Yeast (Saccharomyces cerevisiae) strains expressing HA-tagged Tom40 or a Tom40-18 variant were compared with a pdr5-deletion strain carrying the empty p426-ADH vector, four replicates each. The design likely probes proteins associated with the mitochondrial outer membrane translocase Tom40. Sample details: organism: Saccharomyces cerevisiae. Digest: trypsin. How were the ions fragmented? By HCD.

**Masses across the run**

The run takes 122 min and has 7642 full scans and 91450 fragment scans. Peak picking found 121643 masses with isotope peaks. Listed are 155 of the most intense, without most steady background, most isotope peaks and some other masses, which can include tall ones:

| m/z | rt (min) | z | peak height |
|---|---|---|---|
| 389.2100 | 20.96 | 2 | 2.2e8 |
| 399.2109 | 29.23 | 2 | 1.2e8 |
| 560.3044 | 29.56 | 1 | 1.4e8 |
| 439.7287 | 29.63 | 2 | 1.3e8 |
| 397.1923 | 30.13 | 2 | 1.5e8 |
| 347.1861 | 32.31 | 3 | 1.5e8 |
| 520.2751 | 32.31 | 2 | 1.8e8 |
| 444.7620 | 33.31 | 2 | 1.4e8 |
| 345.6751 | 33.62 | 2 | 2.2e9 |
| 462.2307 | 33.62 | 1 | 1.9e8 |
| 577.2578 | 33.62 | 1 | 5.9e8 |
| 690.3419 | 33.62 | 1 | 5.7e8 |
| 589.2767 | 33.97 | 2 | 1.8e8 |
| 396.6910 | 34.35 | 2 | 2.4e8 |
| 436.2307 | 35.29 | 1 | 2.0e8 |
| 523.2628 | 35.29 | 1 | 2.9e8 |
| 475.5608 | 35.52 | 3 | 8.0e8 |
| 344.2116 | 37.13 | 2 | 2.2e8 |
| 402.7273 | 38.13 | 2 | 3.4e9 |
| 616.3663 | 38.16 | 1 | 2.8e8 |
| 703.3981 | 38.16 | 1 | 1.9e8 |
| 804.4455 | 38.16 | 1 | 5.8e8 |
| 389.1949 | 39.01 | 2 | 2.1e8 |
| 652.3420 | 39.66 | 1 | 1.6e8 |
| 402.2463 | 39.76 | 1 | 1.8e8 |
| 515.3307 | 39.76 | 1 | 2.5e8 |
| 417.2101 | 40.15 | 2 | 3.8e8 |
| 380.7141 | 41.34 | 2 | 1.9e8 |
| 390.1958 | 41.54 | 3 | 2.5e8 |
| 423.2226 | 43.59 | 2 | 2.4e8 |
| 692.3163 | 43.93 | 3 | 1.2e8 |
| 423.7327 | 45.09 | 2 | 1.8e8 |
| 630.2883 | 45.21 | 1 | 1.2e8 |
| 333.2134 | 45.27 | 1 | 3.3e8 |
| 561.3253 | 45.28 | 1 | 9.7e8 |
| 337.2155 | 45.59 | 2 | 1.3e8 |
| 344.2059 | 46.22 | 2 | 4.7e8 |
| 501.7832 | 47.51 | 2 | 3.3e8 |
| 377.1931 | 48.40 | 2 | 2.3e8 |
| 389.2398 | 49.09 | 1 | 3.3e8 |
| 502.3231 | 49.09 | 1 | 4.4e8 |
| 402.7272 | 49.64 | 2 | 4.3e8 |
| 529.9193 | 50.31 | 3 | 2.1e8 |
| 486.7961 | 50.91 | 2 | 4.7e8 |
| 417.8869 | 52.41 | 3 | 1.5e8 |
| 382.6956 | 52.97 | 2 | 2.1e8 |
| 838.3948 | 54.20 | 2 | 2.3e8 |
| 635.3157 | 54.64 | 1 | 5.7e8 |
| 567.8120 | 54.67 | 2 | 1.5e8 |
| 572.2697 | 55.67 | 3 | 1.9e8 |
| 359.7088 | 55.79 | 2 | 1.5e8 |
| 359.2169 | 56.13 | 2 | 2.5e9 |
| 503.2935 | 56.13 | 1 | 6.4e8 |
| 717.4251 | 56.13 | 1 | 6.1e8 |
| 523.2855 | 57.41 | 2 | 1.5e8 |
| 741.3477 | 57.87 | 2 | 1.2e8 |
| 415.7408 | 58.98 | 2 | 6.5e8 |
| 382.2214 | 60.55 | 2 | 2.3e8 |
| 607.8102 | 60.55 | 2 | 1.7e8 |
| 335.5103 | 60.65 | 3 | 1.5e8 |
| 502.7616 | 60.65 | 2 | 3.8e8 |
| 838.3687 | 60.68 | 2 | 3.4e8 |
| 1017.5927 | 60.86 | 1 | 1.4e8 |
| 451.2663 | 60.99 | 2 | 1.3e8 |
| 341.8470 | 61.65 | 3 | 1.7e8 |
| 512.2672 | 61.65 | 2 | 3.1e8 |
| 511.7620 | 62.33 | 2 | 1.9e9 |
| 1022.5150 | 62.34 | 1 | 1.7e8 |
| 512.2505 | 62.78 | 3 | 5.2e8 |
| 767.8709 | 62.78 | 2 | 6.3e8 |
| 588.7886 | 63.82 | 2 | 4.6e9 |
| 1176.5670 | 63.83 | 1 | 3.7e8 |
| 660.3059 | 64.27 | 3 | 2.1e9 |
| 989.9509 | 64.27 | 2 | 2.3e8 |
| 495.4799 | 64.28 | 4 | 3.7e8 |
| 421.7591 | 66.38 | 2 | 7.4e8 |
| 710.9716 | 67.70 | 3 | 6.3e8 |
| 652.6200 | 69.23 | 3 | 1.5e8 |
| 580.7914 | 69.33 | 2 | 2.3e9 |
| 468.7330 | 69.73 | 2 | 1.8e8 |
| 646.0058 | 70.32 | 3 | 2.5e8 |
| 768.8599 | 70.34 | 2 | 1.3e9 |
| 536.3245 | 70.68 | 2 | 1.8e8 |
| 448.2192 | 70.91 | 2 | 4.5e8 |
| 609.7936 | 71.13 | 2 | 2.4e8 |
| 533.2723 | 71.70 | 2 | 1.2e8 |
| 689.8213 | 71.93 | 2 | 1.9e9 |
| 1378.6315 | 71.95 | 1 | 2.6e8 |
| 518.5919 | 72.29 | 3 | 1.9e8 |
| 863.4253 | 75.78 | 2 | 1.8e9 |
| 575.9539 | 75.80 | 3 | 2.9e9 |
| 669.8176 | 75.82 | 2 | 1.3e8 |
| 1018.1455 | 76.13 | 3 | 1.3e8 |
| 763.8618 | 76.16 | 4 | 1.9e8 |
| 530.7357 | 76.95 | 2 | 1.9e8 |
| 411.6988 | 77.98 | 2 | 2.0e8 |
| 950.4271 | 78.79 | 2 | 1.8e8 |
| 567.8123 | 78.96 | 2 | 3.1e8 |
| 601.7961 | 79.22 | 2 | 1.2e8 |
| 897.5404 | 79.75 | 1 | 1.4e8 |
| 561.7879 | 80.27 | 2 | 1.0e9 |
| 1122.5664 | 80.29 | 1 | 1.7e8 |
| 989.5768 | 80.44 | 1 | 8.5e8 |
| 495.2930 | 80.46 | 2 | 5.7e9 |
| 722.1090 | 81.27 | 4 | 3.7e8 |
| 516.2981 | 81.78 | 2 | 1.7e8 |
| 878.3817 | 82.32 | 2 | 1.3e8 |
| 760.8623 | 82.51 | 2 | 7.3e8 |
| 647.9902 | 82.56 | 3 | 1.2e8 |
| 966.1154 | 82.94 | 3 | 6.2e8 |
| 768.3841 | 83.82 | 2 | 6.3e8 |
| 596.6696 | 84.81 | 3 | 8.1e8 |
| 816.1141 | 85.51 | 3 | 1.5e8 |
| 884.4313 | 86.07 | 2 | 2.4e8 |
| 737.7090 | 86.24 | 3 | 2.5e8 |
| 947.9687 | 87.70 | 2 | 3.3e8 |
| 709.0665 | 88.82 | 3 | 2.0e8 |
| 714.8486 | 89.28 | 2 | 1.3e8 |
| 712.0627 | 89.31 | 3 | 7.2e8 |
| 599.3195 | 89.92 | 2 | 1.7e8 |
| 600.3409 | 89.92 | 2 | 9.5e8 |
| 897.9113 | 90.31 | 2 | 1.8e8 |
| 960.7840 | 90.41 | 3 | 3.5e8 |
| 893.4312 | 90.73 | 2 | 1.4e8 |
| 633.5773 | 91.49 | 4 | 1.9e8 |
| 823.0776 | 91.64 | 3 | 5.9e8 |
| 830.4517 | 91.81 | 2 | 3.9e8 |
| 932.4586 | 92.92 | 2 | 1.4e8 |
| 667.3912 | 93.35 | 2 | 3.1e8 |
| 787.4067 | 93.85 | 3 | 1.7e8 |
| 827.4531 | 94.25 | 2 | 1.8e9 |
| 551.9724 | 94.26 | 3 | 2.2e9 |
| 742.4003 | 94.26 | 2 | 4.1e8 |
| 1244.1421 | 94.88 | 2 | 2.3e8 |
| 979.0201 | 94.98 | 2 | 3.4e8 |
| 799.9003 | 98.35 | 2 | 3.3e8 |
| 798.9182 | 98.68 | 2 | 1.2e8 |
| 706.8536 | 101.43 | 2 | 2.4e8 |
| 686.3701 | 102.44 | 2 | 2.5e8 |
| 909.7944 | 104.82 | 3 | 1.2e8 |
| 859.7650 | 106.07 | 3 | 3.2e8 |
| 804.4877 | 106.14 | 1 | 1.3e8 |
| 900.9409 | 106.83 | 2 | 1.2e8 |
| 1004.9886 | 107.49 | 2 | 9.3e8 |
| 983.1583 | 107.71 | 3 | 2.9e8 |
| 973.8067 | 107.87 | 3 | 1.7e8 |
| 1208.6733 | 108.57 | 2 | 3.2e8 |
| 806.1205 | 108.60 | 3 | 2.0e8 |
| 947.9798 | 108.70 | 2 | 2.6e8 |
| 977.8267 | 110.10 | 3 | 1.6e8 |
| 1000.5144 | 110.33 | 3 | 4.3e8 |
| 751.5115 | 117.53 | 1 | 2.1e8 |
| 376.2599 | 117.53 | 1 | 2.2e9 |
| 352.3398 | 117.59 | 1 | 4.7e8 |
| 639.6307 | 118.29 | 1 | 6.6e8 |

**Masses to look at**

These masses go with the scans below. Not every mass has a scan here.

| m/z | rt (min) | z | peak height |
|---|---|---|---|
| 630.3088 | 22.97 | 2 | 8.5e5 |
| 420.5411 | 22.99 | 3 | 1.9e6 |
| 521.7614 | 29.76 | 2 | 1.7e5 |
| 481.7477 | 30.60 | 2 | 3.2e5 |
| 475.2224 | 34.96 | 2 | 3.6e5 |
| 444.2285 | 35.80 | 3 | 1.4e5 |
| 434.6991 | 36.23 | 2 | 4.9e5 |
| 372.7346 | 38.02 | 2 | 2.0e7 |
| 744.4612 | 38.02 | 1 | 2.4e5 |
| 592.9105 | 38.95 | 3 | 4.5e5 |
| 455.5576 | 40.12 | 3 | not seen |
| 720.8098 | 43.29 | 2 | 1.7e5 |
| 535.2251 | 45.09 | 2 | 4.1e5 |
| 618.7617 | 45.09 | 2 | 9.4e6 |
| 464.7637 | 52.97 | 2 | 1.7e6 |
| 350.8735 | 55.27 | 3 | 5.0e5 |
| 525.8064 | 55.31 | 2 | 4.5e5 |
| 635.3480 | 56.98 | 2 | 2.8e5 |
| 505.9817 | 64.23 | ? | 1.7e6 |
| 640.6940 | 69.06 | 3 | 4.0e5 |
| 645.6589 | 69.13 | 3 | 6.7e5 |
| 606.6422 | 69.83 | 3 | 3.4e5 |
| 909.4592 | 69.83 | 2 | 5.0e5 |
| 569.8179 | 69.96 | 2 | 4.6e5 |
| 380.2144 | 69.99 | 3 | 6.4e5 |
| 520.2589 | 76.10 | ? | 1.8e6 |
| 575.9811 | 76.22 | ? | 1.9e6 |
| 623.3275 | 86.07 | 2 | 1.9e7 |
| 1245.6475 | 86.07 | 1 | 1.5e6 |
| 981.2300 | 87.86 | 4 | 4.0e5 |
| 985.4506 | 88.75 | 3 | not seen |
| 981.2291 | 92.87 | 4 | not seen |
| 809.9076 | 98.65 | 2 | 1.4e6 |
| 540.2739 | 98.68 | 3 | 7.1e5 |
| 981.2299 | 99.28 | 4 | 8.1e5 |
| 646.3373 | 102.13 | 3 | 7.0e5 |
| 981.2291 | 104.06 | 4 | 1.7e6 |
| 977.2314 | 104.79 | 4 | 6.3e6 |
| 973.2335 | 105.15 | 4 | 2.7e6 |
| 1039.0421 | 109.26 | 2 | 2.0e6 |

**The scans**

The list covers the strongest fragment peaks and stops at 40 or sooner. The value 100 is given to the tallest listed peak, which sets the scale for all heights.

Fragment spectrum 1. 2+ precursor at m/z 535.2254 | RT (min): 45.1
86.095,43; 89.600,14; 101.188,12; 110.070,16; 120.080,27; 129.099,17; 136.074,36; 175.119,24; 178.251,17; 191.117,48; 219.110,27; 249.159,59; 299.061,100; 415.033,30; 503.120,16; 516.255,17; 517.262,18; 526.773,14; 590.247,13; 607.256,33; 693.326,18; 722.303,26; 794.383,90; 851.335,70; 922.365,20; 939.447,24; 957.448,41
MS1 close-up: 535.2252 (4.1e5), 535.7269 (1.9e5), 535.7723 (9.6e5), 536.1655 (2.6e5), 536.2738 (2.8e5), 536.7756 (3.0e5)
Explained peaks: [(120.080, "Imm-F"), (175.119, "y1"), (191.117, "a2"), (219.110, "b2"), (590.247, "y5-NH3"), (722.303, "y6"), (851.335, "y7"), (922.365, "y8")]
Matches:
  FAEDSSEER (almost certain, 99%)

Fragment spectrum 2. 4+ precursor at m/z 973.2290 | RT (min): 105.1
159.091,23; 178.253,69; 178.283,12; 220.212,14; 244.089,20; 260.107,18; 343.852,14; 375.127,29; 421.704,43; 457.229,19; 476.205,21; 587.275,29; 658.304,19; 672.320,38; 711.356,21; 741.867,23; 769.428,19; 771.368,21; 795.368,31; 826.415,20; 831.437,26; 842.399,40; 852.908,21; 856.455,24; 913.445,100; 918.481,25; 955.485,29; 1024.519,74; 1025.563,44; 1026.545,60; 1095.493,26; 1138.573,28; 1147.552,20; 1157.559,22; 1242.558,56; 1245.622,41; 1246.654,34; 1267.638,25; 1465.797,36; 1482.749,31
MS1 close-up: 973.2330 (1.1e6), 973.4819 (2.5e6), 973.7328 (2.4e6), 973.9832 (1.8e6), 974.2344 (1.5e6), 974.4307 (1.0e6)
Explained peaks: [(260.107, "int. MQ"), (421.704, "b8(2+)"), (457.229, "b9(2+)"), (672.320, "y5"), (771.368, "b7"), (842.399, "b8"), (852.908, "y15-NH3(2+)"), (913.445, "b9"), (955.485, "y25(3+)"), (1024.519, "y9"), (1026.545, "b10"), (1138.573, "y10"), (1147.552, "y20(2+)"), (1157.559, "b11"), (1245.622, "y22(2+)"), (1267.638, "b12-H2O")]
Matches:
  AMKDPEVAAIMQDPVMQSILQQAQQNPAALQEHMK (highly likely, 90%)

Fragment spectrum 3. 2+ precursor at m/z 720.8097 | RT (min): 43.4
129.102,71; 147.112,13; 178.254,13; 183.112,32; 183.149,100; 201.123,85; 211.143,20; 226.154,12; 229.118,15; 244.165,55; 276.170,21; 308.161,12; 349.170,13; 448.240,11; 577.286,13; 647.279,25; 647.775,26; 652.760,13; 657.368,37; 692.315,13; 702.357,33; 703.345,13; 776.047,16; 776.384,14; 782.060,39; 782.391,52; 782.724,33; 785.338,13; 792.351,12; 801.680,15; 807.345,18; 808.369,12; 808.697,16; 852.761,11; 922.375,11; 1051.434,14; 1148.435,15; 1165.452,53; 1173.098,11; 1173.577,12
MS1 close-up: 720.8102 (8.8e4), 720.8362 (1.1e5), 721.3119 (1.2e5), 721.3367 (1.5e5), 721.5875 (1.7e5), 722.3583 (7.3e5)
Explained peaks: [(129.102, "y1-H2O"), (147.112, "y1"), (276.170, "b2"), (349.170, "y3"), (448.240, "y4"), (577.286, "y5"), (647.279, "y11(2+)"), (647.775, "y11(2+)+i"), (692.315, "y6"), (807.345, "y7"), (922.375, "y8"), (1148.435, "y10-NH3"), (1165.452, "y10")]
Matches:
  FKNEDN[+0.9840]DEVSDK (almost certain, 98%)

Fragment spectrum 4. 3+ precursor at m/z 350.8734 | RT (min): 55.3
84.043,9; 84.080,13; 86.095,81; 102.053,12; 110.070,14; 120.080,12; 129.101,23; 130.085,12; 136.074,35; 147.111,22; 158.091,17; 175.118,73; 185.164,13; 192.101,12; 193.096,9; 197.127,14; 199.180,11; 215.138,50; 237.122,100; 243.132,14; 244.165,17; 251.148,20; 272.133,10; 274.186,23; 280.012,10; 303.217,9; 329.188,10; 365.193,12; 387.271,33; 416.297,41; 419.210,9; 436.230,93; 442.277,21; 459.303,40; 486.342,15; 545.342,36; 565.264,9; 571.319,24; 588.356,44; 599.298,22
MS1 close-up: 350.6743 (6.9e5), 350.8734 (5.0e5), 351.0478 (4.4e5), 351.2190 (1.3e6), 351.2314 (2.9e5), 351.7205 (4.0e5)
Explained peaks: [(84.043, "Imm-E-H2O"), (86.095, "Imm-L/I"), (102.053, "Imm-E"), (110.070, "Imm-H"), (158.091, "y1-NH3"), (175.118, "y1"), (251.148, "b2"), (274.186, "y2"), (365.193, "b3"), (387.271, "y3"), (419.210, "b4-NH3"), (436.230, "b4"), (486.342, "y4"), (565.264, "b5")]
Matches:
  IHNAEVLVR (almost certain, 99%)

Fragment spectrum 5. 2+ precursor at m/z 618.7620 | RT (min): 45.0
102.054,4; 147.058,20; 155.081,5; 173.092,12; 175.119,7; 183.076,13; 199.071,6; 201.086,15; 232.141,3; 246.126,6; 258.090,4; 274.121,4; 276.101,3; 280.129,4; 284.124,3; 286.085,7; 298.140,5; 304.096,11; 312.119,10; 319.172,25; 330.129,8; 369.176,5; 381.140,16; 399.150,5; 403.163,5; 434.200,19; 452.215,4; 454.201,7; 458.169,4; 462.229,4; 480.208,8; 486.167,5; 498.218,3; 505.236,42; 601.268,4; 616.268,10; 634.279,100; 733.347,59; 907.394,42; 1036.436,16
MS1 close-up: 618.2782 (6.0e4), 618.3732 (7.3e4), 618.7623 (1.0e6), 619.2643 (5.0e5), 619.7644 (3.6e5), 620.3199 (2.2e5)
Explained peaks: [(102.054, "a1"), (173.092, "a2"), (175.119, "y1"), (183.076, "b2-H2O"), (201.086, "b2"), (232.141, "y2"), (246.126, "int. C[+71.0371]V-CO"), (274.121, "int. C[+71.0371]V"), (276.101, "int. EC[+71.0371]-CO"), (286.085, "int. EC[+71.0371]-H2O"), (304.096, "int. EC[+71.0371]"), (312.119, "b3-H2O"), (319.172, "y3"), (330.129, "b3"), (403.163, "int. EC[+71.0371]V"), (434.200, "y4"), (454.201, "y8(2+)"), (486.167, "b4-H2O"), (505.236, "y5"), (616.268, "y6-H2O"), (634.279, "y6"), (733.347, "y7"), (907.394, "y8"), (1036.436, "y9")]
Matches:
  EAEC[+71.0371]VEADSGR (highly likely, 90%)

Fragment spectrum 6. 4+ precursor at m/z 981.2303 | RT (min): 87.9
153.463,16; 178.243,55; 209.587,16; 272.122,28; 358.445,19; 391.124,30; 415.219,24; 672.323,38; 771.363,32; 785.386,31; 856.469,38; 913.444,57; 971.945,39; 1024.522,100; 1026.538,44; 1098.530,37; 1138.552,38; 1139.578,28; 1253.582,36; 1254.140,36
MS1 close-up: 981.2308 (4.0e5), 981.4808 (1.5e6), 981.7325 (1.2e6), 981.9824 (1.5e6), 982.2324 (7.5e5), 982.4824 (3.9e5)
Compared with scan 2, the neutral mass is about 32.01 Da heavier. Recurring here: scan 2's b7, b9, b10, y5, y9 and y10.
Explained peaks: [(415.219, "y3"), (672.323, "y5"), (771.363, "b7"), (785.386, "y6"), (913.444, "b9"), (1024.522, "y9"), (1026.538, "b10"), (1138.552, "y10")]
Matches:
  AMKDPEVAAIM[+15.9949]QDPVM[+15.9949]QSILQQAQQNPAALQEHMK (about even, 60%)

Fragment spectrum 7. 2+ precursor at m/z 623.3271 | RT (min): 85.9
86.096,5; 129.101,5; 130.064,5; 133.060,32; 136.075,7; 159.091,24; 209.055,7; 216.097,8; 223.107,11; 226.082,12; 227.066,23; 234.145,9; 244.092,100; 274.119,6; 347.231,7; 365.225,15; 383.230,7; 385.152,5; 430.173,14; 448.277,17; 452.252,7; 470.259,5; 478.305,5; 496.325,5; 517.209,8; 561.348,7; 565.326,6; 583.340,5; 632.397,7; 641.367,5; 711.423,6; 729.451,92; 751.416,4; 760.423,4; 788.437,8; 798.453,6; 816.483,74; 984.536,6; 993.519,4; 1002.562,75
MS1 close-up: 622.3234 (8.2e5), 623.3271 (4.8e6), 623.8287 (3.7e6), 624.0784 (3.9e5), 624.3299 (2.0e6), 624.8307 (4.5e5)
Explained peaks: [(86.096, "Imm-L/I"), (129.101, "y1-H2O"), (159.091, "Imm-W"), (216.097, "a2"), (226.082, "b2-H2O"), (227.066, "b2-NH3"), (234.145, "y2"), (244.092, "b2"), (274.119, "int. WS"), (347.231, "y3"), (365.225, "y7(2+)"), (383.230, "int. PALT"), (430.173, "b3"), (448.277, "y4"), (517.209, "b4"), (632.397, "y6"), (729.451, "y7"), (816.483, "y8"), (1002.562, "y9")]
Matches:
  DQWSPALTLSK (almost certain, 99%)

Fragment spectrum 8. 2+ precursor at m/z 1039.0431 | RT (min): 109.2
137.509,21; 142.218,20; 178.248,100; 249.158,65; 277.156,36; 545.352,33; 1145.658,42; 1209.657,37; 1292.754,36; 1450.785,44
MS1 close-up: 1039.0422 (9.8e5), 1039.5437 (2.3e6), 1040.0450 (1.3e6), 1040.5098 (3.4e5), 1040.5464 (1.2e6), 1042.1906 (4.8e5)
Explained peaks: [(249.158, "a2"), (277.156, "b2"), (1209.657, "y11")]
Matches:
  YIAGSAGTFGLFM[+15.9949]SIGSIIR (about even, 60%)

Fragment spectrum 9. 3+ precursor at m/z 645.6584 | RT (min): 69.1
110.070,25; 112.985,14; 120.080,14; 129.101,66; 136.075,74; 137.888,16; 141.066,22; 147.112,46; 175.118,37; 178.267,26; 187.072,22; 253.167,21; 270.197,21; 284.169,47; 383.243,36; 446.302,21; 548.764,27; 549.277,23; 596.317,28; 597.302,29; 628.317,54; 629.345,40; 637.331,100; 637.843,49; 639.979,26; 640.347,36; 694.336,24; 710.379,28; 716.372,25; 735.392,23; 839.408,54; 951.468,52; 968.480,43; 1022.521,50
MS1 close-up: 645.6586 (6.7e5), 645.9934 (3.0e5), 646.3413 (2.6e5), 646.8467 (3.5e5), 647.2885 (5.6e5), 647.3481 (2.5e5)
Explained peaks: [(136.075, "Imm-Y"), (147.112, "y1"), (175.118, "b3-H2O(2+)"), (253.167, "b2-NH3"), (270.197, "b2"), (548.764, "b9(2+)"), (596.317, "b5"), (597.302, "y4"), (639.979, "prec-NH3(3+)"), (710.379, "y5"), (839.408, "b7"), (968.480, "y7")]
Matches:
  LRPNDNEKEELYTWK (almost certain, 99%)

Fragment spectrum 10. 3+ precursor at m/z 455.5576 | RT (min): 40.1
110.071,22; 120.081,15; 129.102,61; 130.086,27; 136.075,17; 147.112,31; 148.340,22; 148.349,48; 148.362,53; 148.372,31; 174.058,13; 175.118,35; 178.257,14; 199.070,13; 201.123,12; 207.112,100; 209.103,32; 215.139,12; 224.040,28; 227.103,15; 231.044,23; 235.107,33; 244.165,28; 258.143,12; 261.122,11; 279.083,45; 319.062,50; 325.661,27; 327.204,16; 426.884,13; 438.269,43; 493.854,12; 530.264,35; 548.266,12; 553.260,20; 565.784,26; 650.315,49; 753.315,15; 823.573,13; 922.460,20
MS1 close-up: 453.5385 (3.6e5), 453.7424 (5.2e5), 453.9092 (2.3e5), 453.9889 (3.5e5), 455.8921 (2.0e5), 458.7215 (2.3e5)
Explained peaks: [(110.071, "Imm-H"), (120.081, "Imm-F"), (129.102, "y1-H2O"), (130.086, "y1-NH3"), (136.075, "Imm-Y"), (147.112, "y1"), (207.112, "a2"), (235.107, "b2"), (258.143, "y2-H2O"), (325.661, "y5(2+)"), (530.264, "y9(2+)"), (553.260, "y4"), (565.784, "y10(2+)"), (650.315, "y5"), (922.460, "y8")]
Matches:
  SFAHGSKPYNEK (almost certain, 99%)

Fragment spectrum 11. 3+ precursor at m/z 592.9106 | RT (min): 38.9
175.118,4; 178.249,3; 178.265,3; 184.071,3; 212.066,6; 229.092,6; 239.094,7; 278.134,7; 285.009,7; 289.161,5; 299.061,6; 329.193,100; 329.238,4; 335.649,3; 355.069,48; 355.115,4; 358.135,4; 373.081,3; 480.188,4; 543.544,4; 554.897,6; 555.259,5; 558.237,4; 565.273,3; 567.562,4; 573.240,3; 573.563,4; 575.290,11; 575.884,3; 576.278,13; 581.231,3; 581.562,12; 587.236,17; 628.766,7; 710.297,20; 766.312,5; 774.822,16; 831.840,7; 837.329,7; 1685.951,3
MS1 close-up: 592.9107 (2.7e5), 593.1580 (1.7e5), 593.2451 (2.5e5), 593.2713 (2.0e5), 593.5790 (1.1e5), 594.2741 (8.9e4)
Explained peaks: [(175.118, "y1"), (212.066, "b2-NH3"), (229.092, "b2"), (278.134, "y4(2+)"), (289.161, "y2"), (335.649, "y5(2+)"), (358.135, "b3"), (554.897, "y13(3+)"), (555.259, "y4"), (587.236, "prec-NH3(3+)"), (628.766, "y10(2+)"), (710.297, "y11(2+)"), (766.312, "y12-NH3(2+)"), (774.822, "y12(2+)"), (831.840, "y13(2+)")]
Matches:
  NNEYGRDEEDHENR (almost certain, 99%)

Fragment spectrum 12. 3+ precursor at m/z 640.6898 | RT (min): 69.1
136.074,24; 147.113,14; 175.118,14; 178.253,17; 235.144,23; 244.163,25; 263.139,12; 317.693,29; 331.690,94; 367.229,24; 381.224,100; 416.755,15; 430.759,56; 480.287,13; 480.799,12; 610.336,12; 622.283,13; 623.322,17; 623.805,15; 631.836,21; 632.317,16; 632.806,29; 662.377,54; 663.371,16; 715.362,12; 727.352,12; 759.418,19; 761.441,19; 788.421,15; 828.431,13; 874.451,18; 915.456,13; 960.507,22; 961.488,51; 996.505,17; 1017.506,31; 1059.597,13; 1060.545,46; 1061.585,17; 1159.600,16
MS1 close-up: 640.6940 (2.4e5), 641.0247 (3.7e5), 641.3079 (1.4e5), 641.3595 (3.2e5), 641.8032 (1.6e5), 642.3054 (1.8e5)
Explained peaks: [(147.113, "y1"), (331.690, "b6(2+)"), (381.224, "b7(2+)"), (430.759, "b8(2+)"), (480.287, "b9(2+)"), (662.377, "b6"), (715.362, "b14-NH3(2+)"), (759.418, "y7"), (761.441, "b7"), (788.421, "b15(2+)"), (874.451, "y8"), (961.488, "y9"), (1060.545, "y10"), (1159.600, "y11")]
Matches:
  LSRPAHVVVSN[+0.9840]GEVEVVK (highly likely, 90%)

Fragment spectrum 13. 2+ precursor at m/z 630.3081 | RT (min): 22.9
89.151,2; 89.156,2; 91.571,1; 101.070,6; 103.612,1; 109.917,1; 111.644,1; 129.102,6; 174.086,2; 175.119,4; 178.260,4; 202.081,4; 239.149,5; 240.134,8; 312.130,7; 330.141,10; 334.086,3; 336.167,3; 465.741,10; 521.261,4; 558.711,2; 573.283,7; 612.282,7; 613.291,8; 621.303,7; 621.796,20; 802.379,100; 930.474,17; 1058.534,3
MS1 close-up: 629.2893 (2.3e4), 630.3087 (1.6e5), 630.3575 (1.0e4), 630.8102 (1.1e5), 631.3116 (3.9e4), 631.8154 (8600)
Explained peaks: [(101.070, "Imm-Q"), (174.086, "a2"), (175.119, "y1"), (202.081, "b2"), (312.130, "b3-H2O"), (330.141, "b3"), (465.741, "y8(2+)"), (521.261, "y9-NH3(2+)"), (573.283, "y10(2+)"), (621.303, "prec-H2O(2+)"), (621.796, "prec-NH3(2+)"), (802.379, "y7"), (930.474, "y8"), (1058.534, "y9")]
Matches:
  NSQKPNNSQSR (almost certain, 99%)

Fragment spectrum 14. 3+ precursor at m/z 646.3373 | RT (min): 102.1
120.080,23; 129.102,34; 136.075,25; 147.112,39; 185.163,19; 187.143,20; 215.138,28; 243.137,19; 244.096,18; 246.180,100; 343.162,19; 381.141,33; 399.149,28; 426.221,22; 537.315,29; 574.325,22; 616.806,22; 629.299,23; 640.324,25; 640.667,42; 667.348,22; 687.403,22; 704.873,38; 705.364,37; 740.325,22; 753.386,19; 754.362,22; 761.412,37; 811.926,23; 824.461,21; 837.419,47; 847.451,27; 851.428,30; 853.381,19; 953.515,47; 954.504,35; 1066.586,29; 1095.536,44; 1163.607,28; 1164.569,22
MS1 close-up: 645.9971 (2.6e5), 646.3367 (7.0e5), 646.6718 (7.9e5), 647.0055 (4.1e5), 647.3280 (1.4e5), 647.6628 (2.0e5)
Explained peaks: [(129.102, "y1-H2O"), (147.112, "y1"), (187.143, "int. TL-CO"), (215.138, "int. TL"), (244.096, "b2"), (246.180, "y2"), (343.162, "int. LND"), (399.149, "b4-NH3"), (574.325, "y5"), (616.806, "b11-H2O(2+)"), (640.324, "prec-H2O(3+)"), (640.667, "prec-NH3(3+)"), (687.403, "y6"), (704.873, "y12(2+)"), (740.325, "b7-H2O"), (761.412, "y13(2+)"), (811.926, "y14(2+)"), (824.461, "y7"), (837.419, "b15-H2O(2+)"), (847.451, "y15(2+)"), (953.515, "y8"), (1066.586, "y9"), (1095.536, "b10-H2O")]
Matches:
  QDATLNDLIEHINVDVK (almost certain, 99%)

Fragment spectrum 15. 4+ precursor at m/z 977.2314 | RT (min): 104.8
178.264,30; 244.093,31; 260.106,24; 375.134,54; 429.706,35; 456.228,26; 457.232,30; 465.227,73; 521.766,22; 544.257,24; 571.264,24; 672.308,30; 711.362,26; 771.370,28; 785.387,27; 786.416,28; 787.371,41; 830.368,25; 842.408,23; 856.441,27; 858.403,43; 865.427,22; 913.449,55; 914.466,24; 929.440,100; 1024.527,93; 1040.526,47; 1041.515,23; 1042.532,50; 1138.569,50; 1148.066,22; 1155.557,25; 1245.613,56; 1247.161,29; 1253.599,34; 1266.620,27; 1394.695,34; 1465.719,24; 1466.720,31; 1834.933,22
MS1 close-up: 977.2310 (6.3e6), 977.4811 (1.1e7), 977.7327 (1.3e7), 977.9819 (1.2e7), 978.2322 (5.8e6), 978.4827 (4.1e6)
Relative to scan 2, this peptide measures about 16.01 Da heavier. Shared peaks include that scan's y5, y9, y10 and y22(2+). Moved by the same mass, divided by the ion's charge: scan 2's b7 to 787.371, b8 to 858.403, b8(2+) to 429.706, b9 to 929.440, b9(2+) to 465.227.
Explained peaks: [(244.093, "int. QD"), (260.106, "int. MQ"), (375.134, "int. MQD"), (429.706, "b8(2+)"), (456.228, "int. PVMQ"), (465.227, "b9(2+)"), (521.766, "b10(2+)"), (544.257, "y4"), (672.308, "y5"), (785.387, "y6"), (787.371, "b7"), (856.441, "y7"), (858.403, "b8"), (929.440, "b9"), (1024.527, "y9"), (1040.526, "y28(3+)"), (1042.532, "b10"), (1138.569, "y10"), (1148.066, "b21-H2O(2+)"), (1155.557, "b11-H2O"), (1245.613, "y22(2+)"), (1266.620, "y11"), (1394.695, "y12"), (1465.719, "y13"), (1466.720, "y13+i"), (1834.933, "y16")]
Matches:
  AM[+15.9949]KDPEVAAIMQDPVMQSILQQAQQNPAALQEHMK (highly likely, 90%)

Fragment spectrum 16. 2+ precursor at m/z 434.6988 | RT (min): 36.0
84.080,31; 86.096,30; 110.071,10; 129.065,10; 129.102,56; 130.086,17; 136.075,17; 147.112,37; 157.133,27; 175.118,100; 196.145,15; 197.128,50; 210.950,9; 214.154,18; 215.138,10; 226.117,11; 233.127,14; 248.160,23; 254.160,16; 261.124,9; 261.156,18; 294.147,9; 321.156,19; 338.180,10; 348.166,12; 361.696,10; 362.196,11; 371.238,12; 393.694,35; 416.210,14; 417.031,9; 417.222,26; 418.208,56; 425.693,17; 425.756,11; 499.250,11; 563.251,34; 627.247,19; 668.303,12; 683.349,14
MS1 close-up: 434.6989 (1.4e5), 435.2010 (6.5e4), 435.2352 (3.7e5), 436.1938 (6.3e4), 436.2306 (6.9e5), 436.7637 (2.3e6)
Explained peaks: [(84.080, "Imm-K-NH3"), (86.096, "Imm-L/I"), (129.102, "y1-H2O"), (130.086, "y1-NH3"), (147.112, "y1"), (214.154, "a2"), (294.147, "y2"), (425.693, "prec-H2O(2+)"), (563.251, "y5-CH4SO"), (627.247, "y5")]
Matches:
  QIDAM[+15.9949]M[+15.9949]K (more likely than not, 65%)

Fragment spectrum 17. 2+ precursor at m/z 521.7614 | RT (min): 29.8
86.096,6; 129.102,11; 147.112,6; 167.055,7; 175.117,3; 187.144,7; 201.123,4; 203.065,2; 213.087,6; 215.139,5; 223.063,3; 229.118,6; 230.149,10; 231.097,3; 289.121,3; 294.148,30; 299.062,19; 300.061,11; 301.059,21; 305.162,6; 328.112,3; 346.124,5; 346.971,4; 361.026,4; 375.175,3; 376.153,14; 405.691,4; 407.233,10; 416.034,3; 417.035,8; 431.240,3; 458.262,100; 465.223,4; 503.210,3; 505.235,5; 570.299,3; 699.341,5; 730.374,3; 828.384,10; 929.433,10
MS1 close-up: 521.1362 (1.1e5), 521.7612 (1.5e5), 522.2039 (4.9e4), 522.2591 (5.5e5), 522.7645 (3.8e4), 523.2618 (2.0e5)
Explained peaks: [(86.096, "Imm-L/I"), (129.102, "y1-H2O"), (147.112, "y1"), (187.144, "a2"), (215.139, "b2"), (405.691, "y7-H2O(2+)"), (465.223, "y8(2+)"), (570.299, "y5"), (699.341, "y6"), (828.384, "y7"), (929.433, "y8")]
Matches:
  ITEEASQHK (highly likely, 90%)

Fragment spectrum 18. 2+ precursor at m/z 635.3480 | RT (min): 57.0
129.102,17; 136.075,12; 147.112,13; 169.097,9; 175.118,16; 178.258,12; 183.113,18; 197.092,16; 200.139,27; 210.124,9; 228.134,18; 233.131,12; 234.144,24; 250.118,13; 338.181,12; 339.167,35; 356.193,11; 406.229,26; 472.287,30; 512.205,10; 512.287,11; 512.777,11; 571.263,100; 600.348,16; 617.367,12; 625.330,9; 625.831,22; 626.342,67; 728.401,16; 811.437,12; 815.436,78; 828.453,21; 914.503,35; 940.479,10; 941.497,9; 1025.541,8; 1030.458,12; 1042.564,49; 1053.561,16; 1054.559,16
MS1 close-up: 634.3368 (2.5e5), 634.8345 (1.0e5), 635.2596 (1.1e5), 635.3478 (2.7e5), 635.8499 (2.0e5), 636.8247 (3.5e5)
Explained peaks: [(175.118, "y1"), (200.139, "a2"), (210.124, "b2-H2O"), (228.134, "b2"), (338.181, "b3-H2O"), (339.167, "b3-NH3"), (356.193, "b3"), (472.287, "y4"), (512.777, "y9-H2O(2+)"), (600.348, "y5"), (626.342, "prec-H2O(2+)"), (728.401, "y6"), (815.436, "y7"), (914.503, "y8"), (1025.541, "y9-NH3"), (1042.564, "y9")]
Matches:
  QVQVSQQPLSR (almost certain, 99%)

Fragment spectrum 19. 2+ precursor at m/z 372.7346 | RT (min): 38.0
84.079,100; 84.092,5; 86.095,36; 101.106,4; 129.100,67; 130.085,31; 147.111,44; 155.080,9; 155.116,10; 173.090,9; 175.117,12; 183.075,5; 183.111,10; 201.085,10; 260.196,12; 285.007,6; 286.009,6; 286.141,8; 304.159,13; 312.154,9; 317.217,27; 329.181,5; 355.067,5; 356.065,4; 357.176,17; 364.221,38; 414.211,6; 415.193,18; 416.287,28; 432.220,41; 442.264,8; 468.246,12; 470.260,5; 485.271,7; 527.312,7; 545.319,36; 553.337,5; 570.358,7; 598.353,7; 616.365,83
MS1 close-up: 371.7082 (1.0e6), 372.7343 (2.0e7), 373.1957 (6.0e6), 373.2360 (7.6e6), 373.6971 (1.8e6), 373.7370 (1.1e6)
Explained peaks: [(84.079, "Imm-K-NH3"), (86.095, "Imm-L/I"), (101.106, "a1"), (129.100, "y1-H2O"), (130.085, "y1-NH3"), (147.111, "y1"), (173.090, "int. AE-CO"), (183.075, "int. AE-H2O"), (183.111, "b2-NH3"), (201.085, "int. AE"), (260.196, "y2"), (286.141, "int. EVG"), (312.154, "b3-NH3"), (317.217, "y3"), (329.181, "b3"), (357.176, "int. AEVG"), (364.221, "prec-NH3(2+)"), (416.287, "y4"), (468.246, "b5-NH3"), (485.271, "b5"), (527.312, "y5-H2O"), (570.358, "a6"), (598.353, "b6"), (616.365, "y6")]
Matches:
  KAEVGLK (highly likely, 95%)

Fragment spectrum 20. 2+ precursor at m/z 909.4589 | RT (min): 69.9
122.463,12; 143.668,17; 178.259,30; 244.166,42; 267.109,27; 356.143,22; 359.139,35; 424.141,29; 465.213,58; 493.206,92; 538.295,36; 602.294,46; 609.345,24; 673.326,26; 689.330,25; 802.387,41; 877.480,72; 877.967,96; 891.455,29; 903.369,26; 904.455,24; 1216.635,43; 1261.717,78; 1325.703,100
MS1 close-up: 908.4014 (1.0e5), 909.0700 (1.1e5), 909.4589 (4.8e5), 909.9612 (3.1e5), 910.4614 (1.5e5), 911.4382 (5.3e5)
Explained peaks: [(244.166, "y2"), (267.109, "int. EH"), (356.143, "b3"), (359.139, "int. PM[+15.9949]N"), (493.206, "b4"), (538.295, "y5-CH4SO"), (602.294, "y5"), (673.326, "y6"), (689.330, "b6"), (802.387, "y7"), (1216.635, "b11"), (1261.717, "y12-CH4SO"), (1325.703, "y12")]
Matches:
  PEEHPVLLTEAPM[+15.9949]NPK (highly likely, 90%)

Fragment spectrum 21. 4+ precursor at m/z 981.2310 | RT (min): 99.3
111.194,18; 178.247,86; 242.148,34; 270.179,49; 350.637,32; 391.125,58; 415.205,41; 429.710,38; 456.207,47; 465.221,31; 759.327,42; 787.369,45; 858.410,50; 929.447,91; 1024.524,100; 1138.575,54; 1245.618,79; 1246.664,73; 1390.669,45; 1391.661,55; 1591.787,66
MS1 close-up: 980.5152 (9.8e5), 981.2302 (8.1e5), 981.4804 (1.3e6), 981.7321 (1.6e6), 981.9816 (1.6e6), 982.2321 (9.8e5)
Explained peaks: [(415.205, "y3"), (429.710, "b8(2+)"), (465.221, "b9(2+)"), (787.369, "b7"), (858.410, "b8"), (929.447, "b9"), (1024.524, "y9"), (1138.575, "y10"), (1245.618, "y22(2+)")]
Matches:
  AM[+15.9949]KDPEVAAIM[+15.9949]QDPVMQSILQQAQQNPAALQEHMK (about even, 40%)
  AM[+15.9949]KDPEVAAIMQDPVM[+15.9949]QSILQQAQQNPAALQEHMK (less likely, 15%)
Too few site-determining ions to place the modification firmly.

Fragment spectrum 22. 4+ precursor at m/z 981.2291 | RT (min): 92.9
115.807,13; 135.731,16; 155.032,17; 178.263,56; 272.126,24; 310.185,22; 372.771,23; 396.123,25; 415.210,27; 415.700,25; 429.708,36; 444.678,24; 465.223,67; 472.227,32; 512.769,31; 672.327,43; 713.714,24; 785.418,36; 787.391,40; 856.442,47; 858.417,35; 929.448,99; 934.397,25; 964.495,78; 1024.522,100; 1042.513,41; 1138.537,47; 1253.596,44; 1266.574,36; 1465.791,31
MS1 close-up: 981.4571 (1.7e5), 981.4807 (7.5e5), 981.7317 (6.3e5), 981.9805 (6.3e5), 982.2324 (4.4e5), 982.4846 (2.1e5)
Explained peaks: [(415.210, "y3"), (429.708, "b8(2+)"), (465.223, "b9(2+)"), (472.227, "int. PVM[+15.9949]Q"), (512.769, "y9(2+)"), (672.327, "y5"), (785.418, "y6"), (856.442, "y7"), (858.417, "b8"), (929.448, "b9"), (1024.522, "y9"), (1042.513, "b10")]
Matches:
  AM[+15.9949]KDPEVAAIMQDPVM[+15.9949]QSILQQAQQNPAALQEHMK (less likely, 35%)
  AM[+15.9949]KDPEVAAIM[+15.9949]QDPVMQSILQQAQQNPAALQEHMK (less likely, 20%)
Too few site-determining ions to place the modification firmly.

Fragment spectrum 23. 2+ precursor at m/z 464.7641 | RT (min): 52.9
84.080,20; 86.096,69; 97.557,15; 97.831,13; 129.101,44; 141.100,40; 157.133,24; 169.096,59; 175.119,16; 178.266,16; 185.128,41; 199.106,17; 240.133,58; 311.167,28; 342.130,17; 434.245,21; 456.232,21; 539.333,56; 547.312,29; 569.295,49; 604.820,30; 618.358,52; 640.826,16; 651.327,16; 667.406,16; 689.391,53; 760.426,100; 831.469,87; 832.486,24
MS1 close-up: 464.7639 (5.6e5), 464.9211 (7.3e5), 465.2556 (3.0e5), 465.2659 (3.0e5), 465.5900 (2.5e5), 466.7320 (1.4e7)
Explained peaks: [(86.096, "Imm-L/I"), (141.100, "a2"), (157.133, "int. AL-CO"), (169.096, "b2"), (175.119, "y1"), (185.128, "int. AL"), (240.133, "b3"), (311.167, "b4"), (547.312, "y5"), (618.358, "y6"), (689.391, "y7"), (760.426, "y8"), (831.469, "y9")]
Matches:
  PAAAALASTR (almost certain, 99%)

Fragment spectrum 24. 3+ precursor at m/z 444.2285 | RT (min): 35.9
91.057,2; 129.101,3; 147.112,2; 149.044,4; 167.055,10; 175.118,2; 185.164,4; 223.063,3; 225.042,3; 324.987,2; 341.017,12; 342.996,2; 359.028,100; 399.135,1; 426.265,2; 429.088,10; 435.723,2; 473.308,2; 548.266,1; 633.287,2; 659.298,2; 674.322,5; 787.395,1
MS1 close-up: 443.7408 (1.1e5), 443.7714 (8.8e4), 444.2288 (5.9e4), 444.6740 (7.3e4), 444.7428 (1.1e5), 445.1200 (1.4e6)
Explained peaks: [(175.118, "y1"), (633.287, "y5")]
Matches:
  RIANDKDDEVR (about even, 60%)

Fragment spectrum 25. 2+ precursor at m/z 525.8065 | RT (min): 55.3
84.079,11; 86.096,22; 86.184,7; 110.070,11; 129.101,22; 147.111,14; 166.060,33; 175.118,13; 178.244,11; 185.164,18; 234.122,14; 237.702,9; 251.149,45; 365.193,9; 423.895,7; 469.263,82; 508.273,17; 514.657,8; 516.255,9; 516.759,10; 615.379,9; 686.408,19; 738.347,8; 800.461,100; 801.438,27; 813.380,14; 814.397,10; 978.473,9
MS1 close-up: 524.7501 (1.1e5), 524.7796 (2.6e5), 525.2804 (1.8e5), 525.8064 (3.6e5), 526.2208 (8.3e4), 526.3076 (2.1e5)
The same neutral mass as scan 4, at another charge and at about the same time. Recurring here: scan 4's b2, b3 and y1.
Explained peaks: [(86.096, "Imm-L/I"), (110.070, "Imm-H"), (175.118, "y1"), (251.149, "b2"), (365.193, "b3"), (469.263, "y8(2+)"), (615.379, "y5"), (686.408, "y6"), (800.461, "y7")]
Matches:
  IHNAEVLVR (almost certain, 99%)

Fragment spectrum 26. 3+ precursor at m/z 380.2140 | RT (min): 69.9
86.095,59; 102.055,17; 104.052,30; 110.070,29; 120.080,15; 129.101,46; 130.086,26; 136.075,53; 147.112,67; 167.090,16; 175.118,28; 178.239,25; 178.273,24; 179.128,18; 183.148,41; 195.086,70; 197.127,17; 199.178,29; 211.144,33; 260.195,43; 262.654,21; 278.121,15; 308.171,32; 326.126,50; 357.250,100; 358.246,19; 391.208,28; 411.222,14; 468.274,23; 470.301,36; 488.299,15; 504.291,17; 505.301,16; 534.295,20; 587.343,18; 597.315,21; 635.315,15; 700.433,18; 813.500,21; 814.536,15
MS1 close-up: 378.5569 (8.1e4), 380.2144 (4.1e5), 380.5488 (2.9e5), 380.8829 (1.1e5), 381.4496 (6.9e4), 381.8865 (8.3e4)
Explained peaks: [(86.095, "Imm-L/I"), (102.055, "Imm-E"), (104.052, "Imm-M"), (110.070, "Imm-H"), (129.101, "y1-H2O"), (130.086, "y1-NH3"), (147.112, "y1"), (167.090, "int. GH-CO"), (179.128, "y3(2+)"), (183.148, "int. PL-CO"), (195.086, "int. GH"), (211.144, "int. PL"), (260.195, "y2"), (308.171, "int. GHL"), (326.126, "b3"), (357.250, "y3"), (468.274, "y4-H2O"), (504.291, "y9(2+)"), (534.295, "b5-H2O"), (587.343, "y5"), (700.433, "y6"), (813.500, "y7")]
Matches:
  MGHLLTEPLK (almost certain, 99%)

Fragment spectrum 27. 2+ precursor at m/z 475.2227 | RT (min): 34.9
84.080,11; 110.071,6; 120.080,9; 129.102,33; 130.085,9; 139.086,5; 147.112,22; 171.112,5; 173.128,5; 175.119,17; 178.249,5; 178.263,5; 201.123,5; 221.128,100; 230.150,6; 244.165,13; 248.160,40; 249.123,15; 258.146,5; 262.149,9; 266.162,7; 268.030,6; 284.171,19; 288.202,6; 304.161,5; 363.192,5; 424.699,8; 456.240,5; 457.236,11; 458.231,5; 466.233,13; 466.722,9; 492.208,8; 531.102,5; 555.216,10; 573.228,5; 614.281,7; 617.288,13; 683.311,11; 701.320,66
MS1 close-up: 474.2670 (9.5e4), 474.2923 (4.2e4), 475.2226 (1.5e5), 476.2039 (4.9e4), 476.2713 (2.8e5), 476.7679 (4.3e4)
Explained peaks: [(84.080, "Imm-K-NH3"), (110.071, "Imm-H"), (120.080, "Imm-F"), (129.102, "y1-H2O"), (130.085, "y1-NH3"), (147.112, "y1"), (221.128, "a2"), (249.123, "b2"), (266.162, "y2-H2O"), (284.171, "y2"), (424.699, "y7(2+)"), (614.281, "y5"), (683.311, "y6-H2O"), (701.320, "y6")]
Matches:
  TFSTNDHK (almost certain, 99%)

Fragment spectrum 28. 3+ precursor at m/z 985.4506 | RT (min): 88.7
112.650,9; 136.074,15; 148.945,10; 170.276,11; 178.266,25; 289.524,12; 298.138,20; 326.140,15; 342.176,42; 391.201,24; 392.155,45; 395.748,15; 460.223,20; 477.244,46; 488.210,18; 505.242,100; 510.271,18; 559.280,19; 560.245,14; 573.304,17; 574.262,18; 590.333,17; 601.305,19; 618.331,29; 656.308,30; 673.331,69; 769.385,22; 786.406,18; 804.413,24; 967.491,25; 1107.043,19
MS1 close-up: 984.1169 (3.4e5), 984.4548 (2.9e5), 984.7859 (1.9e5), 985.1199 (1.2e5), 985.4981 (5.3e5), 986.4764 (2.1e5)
Explained peaks: [(477.244, "a5"), (488.210, "b5-NH3"), (505.242, "b5"), (590.333, "a6"), (601.305, "b6-NH3"), (618.331, "b6"), (656.308, "y5"), (673.331, "b13-H2O(2+)"), (769.385, "y6")]
Matches:
  SFAQAISKAAVDC[+71.0371]EC[+71.0371]EFQN[+0.9840]LEHNEK (about even, 40%)
  SFAQAISKAAVDC[+71.0371]EC[+71.0371]EFQNLEHNEK isolated at M+1 (less likely, 10%)
The extra dalton could be deamidation or an isotope peak.

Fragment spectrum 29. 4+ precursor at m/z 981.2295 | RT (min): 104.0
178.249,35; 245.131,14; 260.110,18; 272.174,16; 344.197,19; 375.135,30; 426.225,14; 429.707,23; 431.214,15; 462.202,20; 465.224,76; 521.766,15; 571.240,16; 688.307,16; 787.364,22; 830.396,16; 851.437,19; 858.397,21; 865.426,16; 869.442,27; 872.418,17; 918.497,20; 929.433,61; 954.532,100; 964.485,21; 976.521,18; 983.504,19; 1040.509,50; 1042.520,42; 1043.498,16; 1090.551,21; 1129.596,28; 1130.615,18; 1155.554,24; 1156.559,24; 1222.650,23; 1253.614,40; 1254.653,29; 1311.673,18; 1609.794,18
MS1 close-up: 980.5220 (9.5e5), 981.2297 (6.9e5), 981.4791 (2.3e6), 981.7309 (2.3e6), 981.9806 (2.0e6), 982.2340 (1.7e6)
Relative to scan 15, the neutral mass is about 15.99 Da heavier. The peaks in common include that scan's b7, b8, b8(2+), b9, b9(2+), b10 and b10(2+). Shifted by that mass, divided by the ion's charge: that scan's y7 to 872.418, y9 to 1040.509, y22(2+) to 1253.614.
Explained peaks: [(245.131, "int. IM"), (375.135, "int. MQD"), (429.707, "b8(2+)"), (431.214, "y3"), (462.202, "b4"), (465.224, "b9(2+)"), (521.766, "b10(2+)"), (688.307, "b6"), (787.364, "b7"), (858.397, "b8"), (872.418, "y7"), (929.433, "b9"), (976.521, "y9-CH4SO"), (1040.509, "y9"), (1042.520, "b10"), (1155.554, "y20(2+)"), (1156.559, "b11-NH3"), (1253.614, "y22(2+)"), (1609.794, "y14")]
Matches:
  AM[+15.9949]KDPEVAAIMQDPVMQSILQQAQQNPAALQEHM[+15.9949]K (highly likely, 90%)

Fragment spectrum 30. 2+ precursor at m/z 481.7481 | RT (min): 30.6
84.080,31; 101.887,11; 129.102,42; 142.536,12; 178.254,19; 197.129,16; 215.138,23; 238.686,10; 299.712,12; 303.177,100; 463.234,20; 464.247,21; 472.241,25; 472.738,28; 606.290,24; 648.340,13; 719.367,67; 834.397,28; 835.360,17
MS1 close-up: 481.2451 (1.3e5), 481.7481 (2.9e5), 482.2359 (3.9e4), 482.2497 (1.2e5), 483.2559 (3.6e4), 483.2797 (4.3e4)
Explained peaks: [(84.080, "Imm-K-NH3"), (303.177, "y2"), (472.738, "prec-H2O(2+)"), (606.290, "y5"), (719.367, "y6"), (834.397, "y7")]
Matches:
  KDLSTN[+0.9840]QR (almost certain, 98%)

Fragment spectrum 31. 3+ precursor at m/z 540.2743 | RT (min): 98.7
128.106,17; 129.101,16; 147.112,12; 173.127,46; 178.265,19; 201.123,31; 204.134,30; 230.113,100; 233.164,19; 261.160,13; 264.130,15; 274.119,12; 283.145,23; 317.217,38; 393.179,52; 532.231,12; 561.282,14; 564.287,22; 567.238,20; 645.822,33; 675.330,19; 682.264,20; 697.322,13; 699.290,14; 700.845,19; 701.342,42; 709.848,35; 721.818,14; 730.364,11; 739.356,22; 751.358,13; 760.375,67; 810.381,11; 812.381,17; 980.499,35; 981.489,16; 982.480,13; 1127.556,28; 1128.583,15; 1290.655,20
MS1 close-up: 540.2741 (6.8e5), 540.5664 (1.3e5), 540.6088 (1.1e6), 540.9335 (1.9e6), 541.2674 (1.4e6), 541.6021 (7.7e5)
Explained peaks: [(129.101, "y1-H2O"), (147.112, "y1"), (173.127, "a2"), (201.123, "b2"), (204.134, "y2"), (230.113, "int. TQ"), (317.217, "y3"), (393.179, "int. TQY"), (564.287, "y10(2+)"), (645.822, "y11(2+)"), (697.322, "y6"), (700.845, "y12-H2O(2+)"), (701.342, "y12-NH3(2+)"), (709.848, "y12(2+)"), (751.358, "y13-H2O(2+)"), (760.375, "y13(2+)"), (810.381, "y7"), (980.499, "y9"), (1127.556, "y10"), (1290.655, "y11")]
Matches:
  VTQYFGLLNEDLGK with a sodium ion in place of a proton (+21.982 Da); the site is not settled (highly likely, 90%)

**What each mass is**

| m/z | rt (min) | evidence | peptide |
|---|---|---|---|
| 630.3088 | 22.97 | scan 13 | NSQKPNNSQSR |
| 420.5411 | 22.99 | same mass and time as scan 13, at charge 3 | NSQKPNNSQSR |
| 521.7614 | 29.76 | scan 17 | ITEEASQHK |
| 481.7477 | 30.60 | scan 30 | KDLSTN[+0.9840]QR |
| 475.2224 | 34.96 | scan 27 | TFSTNDHK |
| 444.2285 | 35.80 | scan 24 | RIANDKDDEVR (uncertain) |
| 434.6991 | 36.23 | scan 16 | QIDAM[+15.9949]M[+15.9949]K (uncertain) |
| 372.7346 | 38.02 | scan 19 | KAEVGLK |
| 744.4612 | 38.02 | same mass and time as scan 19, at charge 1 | KAEVGLK |
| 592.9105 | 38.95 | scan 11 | NNEYGRDEEDHENR |
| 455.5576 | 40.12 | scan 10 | SFAHGSKPYNEK |
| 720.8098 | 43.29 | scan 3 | FKNEDN[+0.9840]DEVSDK |
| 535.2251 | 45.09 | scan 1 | FAEDSSEER |
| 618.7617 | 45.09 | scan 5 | EAEC[+71.0371]VEADSGR |
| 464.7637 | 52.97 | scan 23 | PAAAALASTR |
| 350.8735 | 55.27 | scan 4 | IHNAEVLVR |
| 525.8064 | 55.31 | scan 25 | IHNAEVLVR |
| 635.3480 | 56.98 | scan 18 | QVQVSQQPLSR |
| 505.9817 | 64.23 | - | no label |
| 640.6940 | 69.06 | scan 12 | LSRPAHVVVSN[+0.9840]GEVEVVK |
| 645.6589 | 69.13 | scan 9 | LRPNDNEKEELYTWK |
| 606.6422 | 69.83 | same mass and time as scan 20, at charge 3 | PEEHPVLLTEAPM[+15.9949]NPK |
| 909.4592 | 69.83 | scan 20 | PEEHPVLLTEAPM[+15.9949]NPK |
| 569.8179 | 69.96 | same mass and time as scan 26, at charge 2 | MGHLLTEPLK |
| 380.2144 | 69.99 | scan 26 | MGHLLTEPLK |
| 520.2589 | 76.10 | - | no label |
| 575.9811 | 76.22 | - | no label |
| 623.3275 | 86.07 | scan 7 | DQWSPALTLSK |
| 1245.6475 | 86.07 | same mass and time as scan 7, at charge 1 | DQWSPALTLSK |
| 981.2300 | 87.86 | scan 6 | AMKDPEVAAIM[+15.9949]QDPVM[+15.9949]QSILQQAQQNPAALQEHMK (uncertain) |
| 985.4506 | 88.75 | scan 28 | SFAQAISKAAVDC[+71.0371]EC[+71.0371]EFQN[+0.9840]LEHNEK (only a guess) |
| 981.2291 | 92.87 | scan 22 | AM[+15.9949]KDPEVAAIMQDPVM[+15.9949]QSILQQAQQNPAALQEHMK (only a guess) |
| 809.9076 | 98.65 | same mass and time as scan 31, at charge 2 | VTQYFGLLNEDLGK + a sodium ion in place of a proton (+21.982 Da) (site open) |
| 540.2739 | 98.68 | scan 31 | VTQYFGLLNEDLGK with a sodium ion in place of a proton (+21.982 Da) (unlocalised) |
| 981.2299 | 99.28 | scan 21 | AM[+15.9949]KDPEVAAIM[+15.9949]QDPVMQSILQQAQQNPAALQEHMK (only a guess) |
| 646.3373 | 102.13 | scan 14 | QDATLNDLIEHINVDVK |
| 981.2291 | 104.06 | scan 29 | AM[+15.9949]KDPEVAAIMQDPVMQSILQQAQQNPAALQEHM[+15.9949]K |
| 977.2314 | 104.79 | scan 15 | AM[+15.9949]KDPEVAAIMQDPVMQSILQQAQQNPAALQEHMK |
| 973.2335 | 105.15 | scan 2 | AMKDPEVAAIMQDPVMQSILQQAQQNPAALQEHMK |
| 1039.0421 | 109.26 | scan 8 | YIAGSAGTFGLFM[+15.9949]SIGSIIR (uncertain) |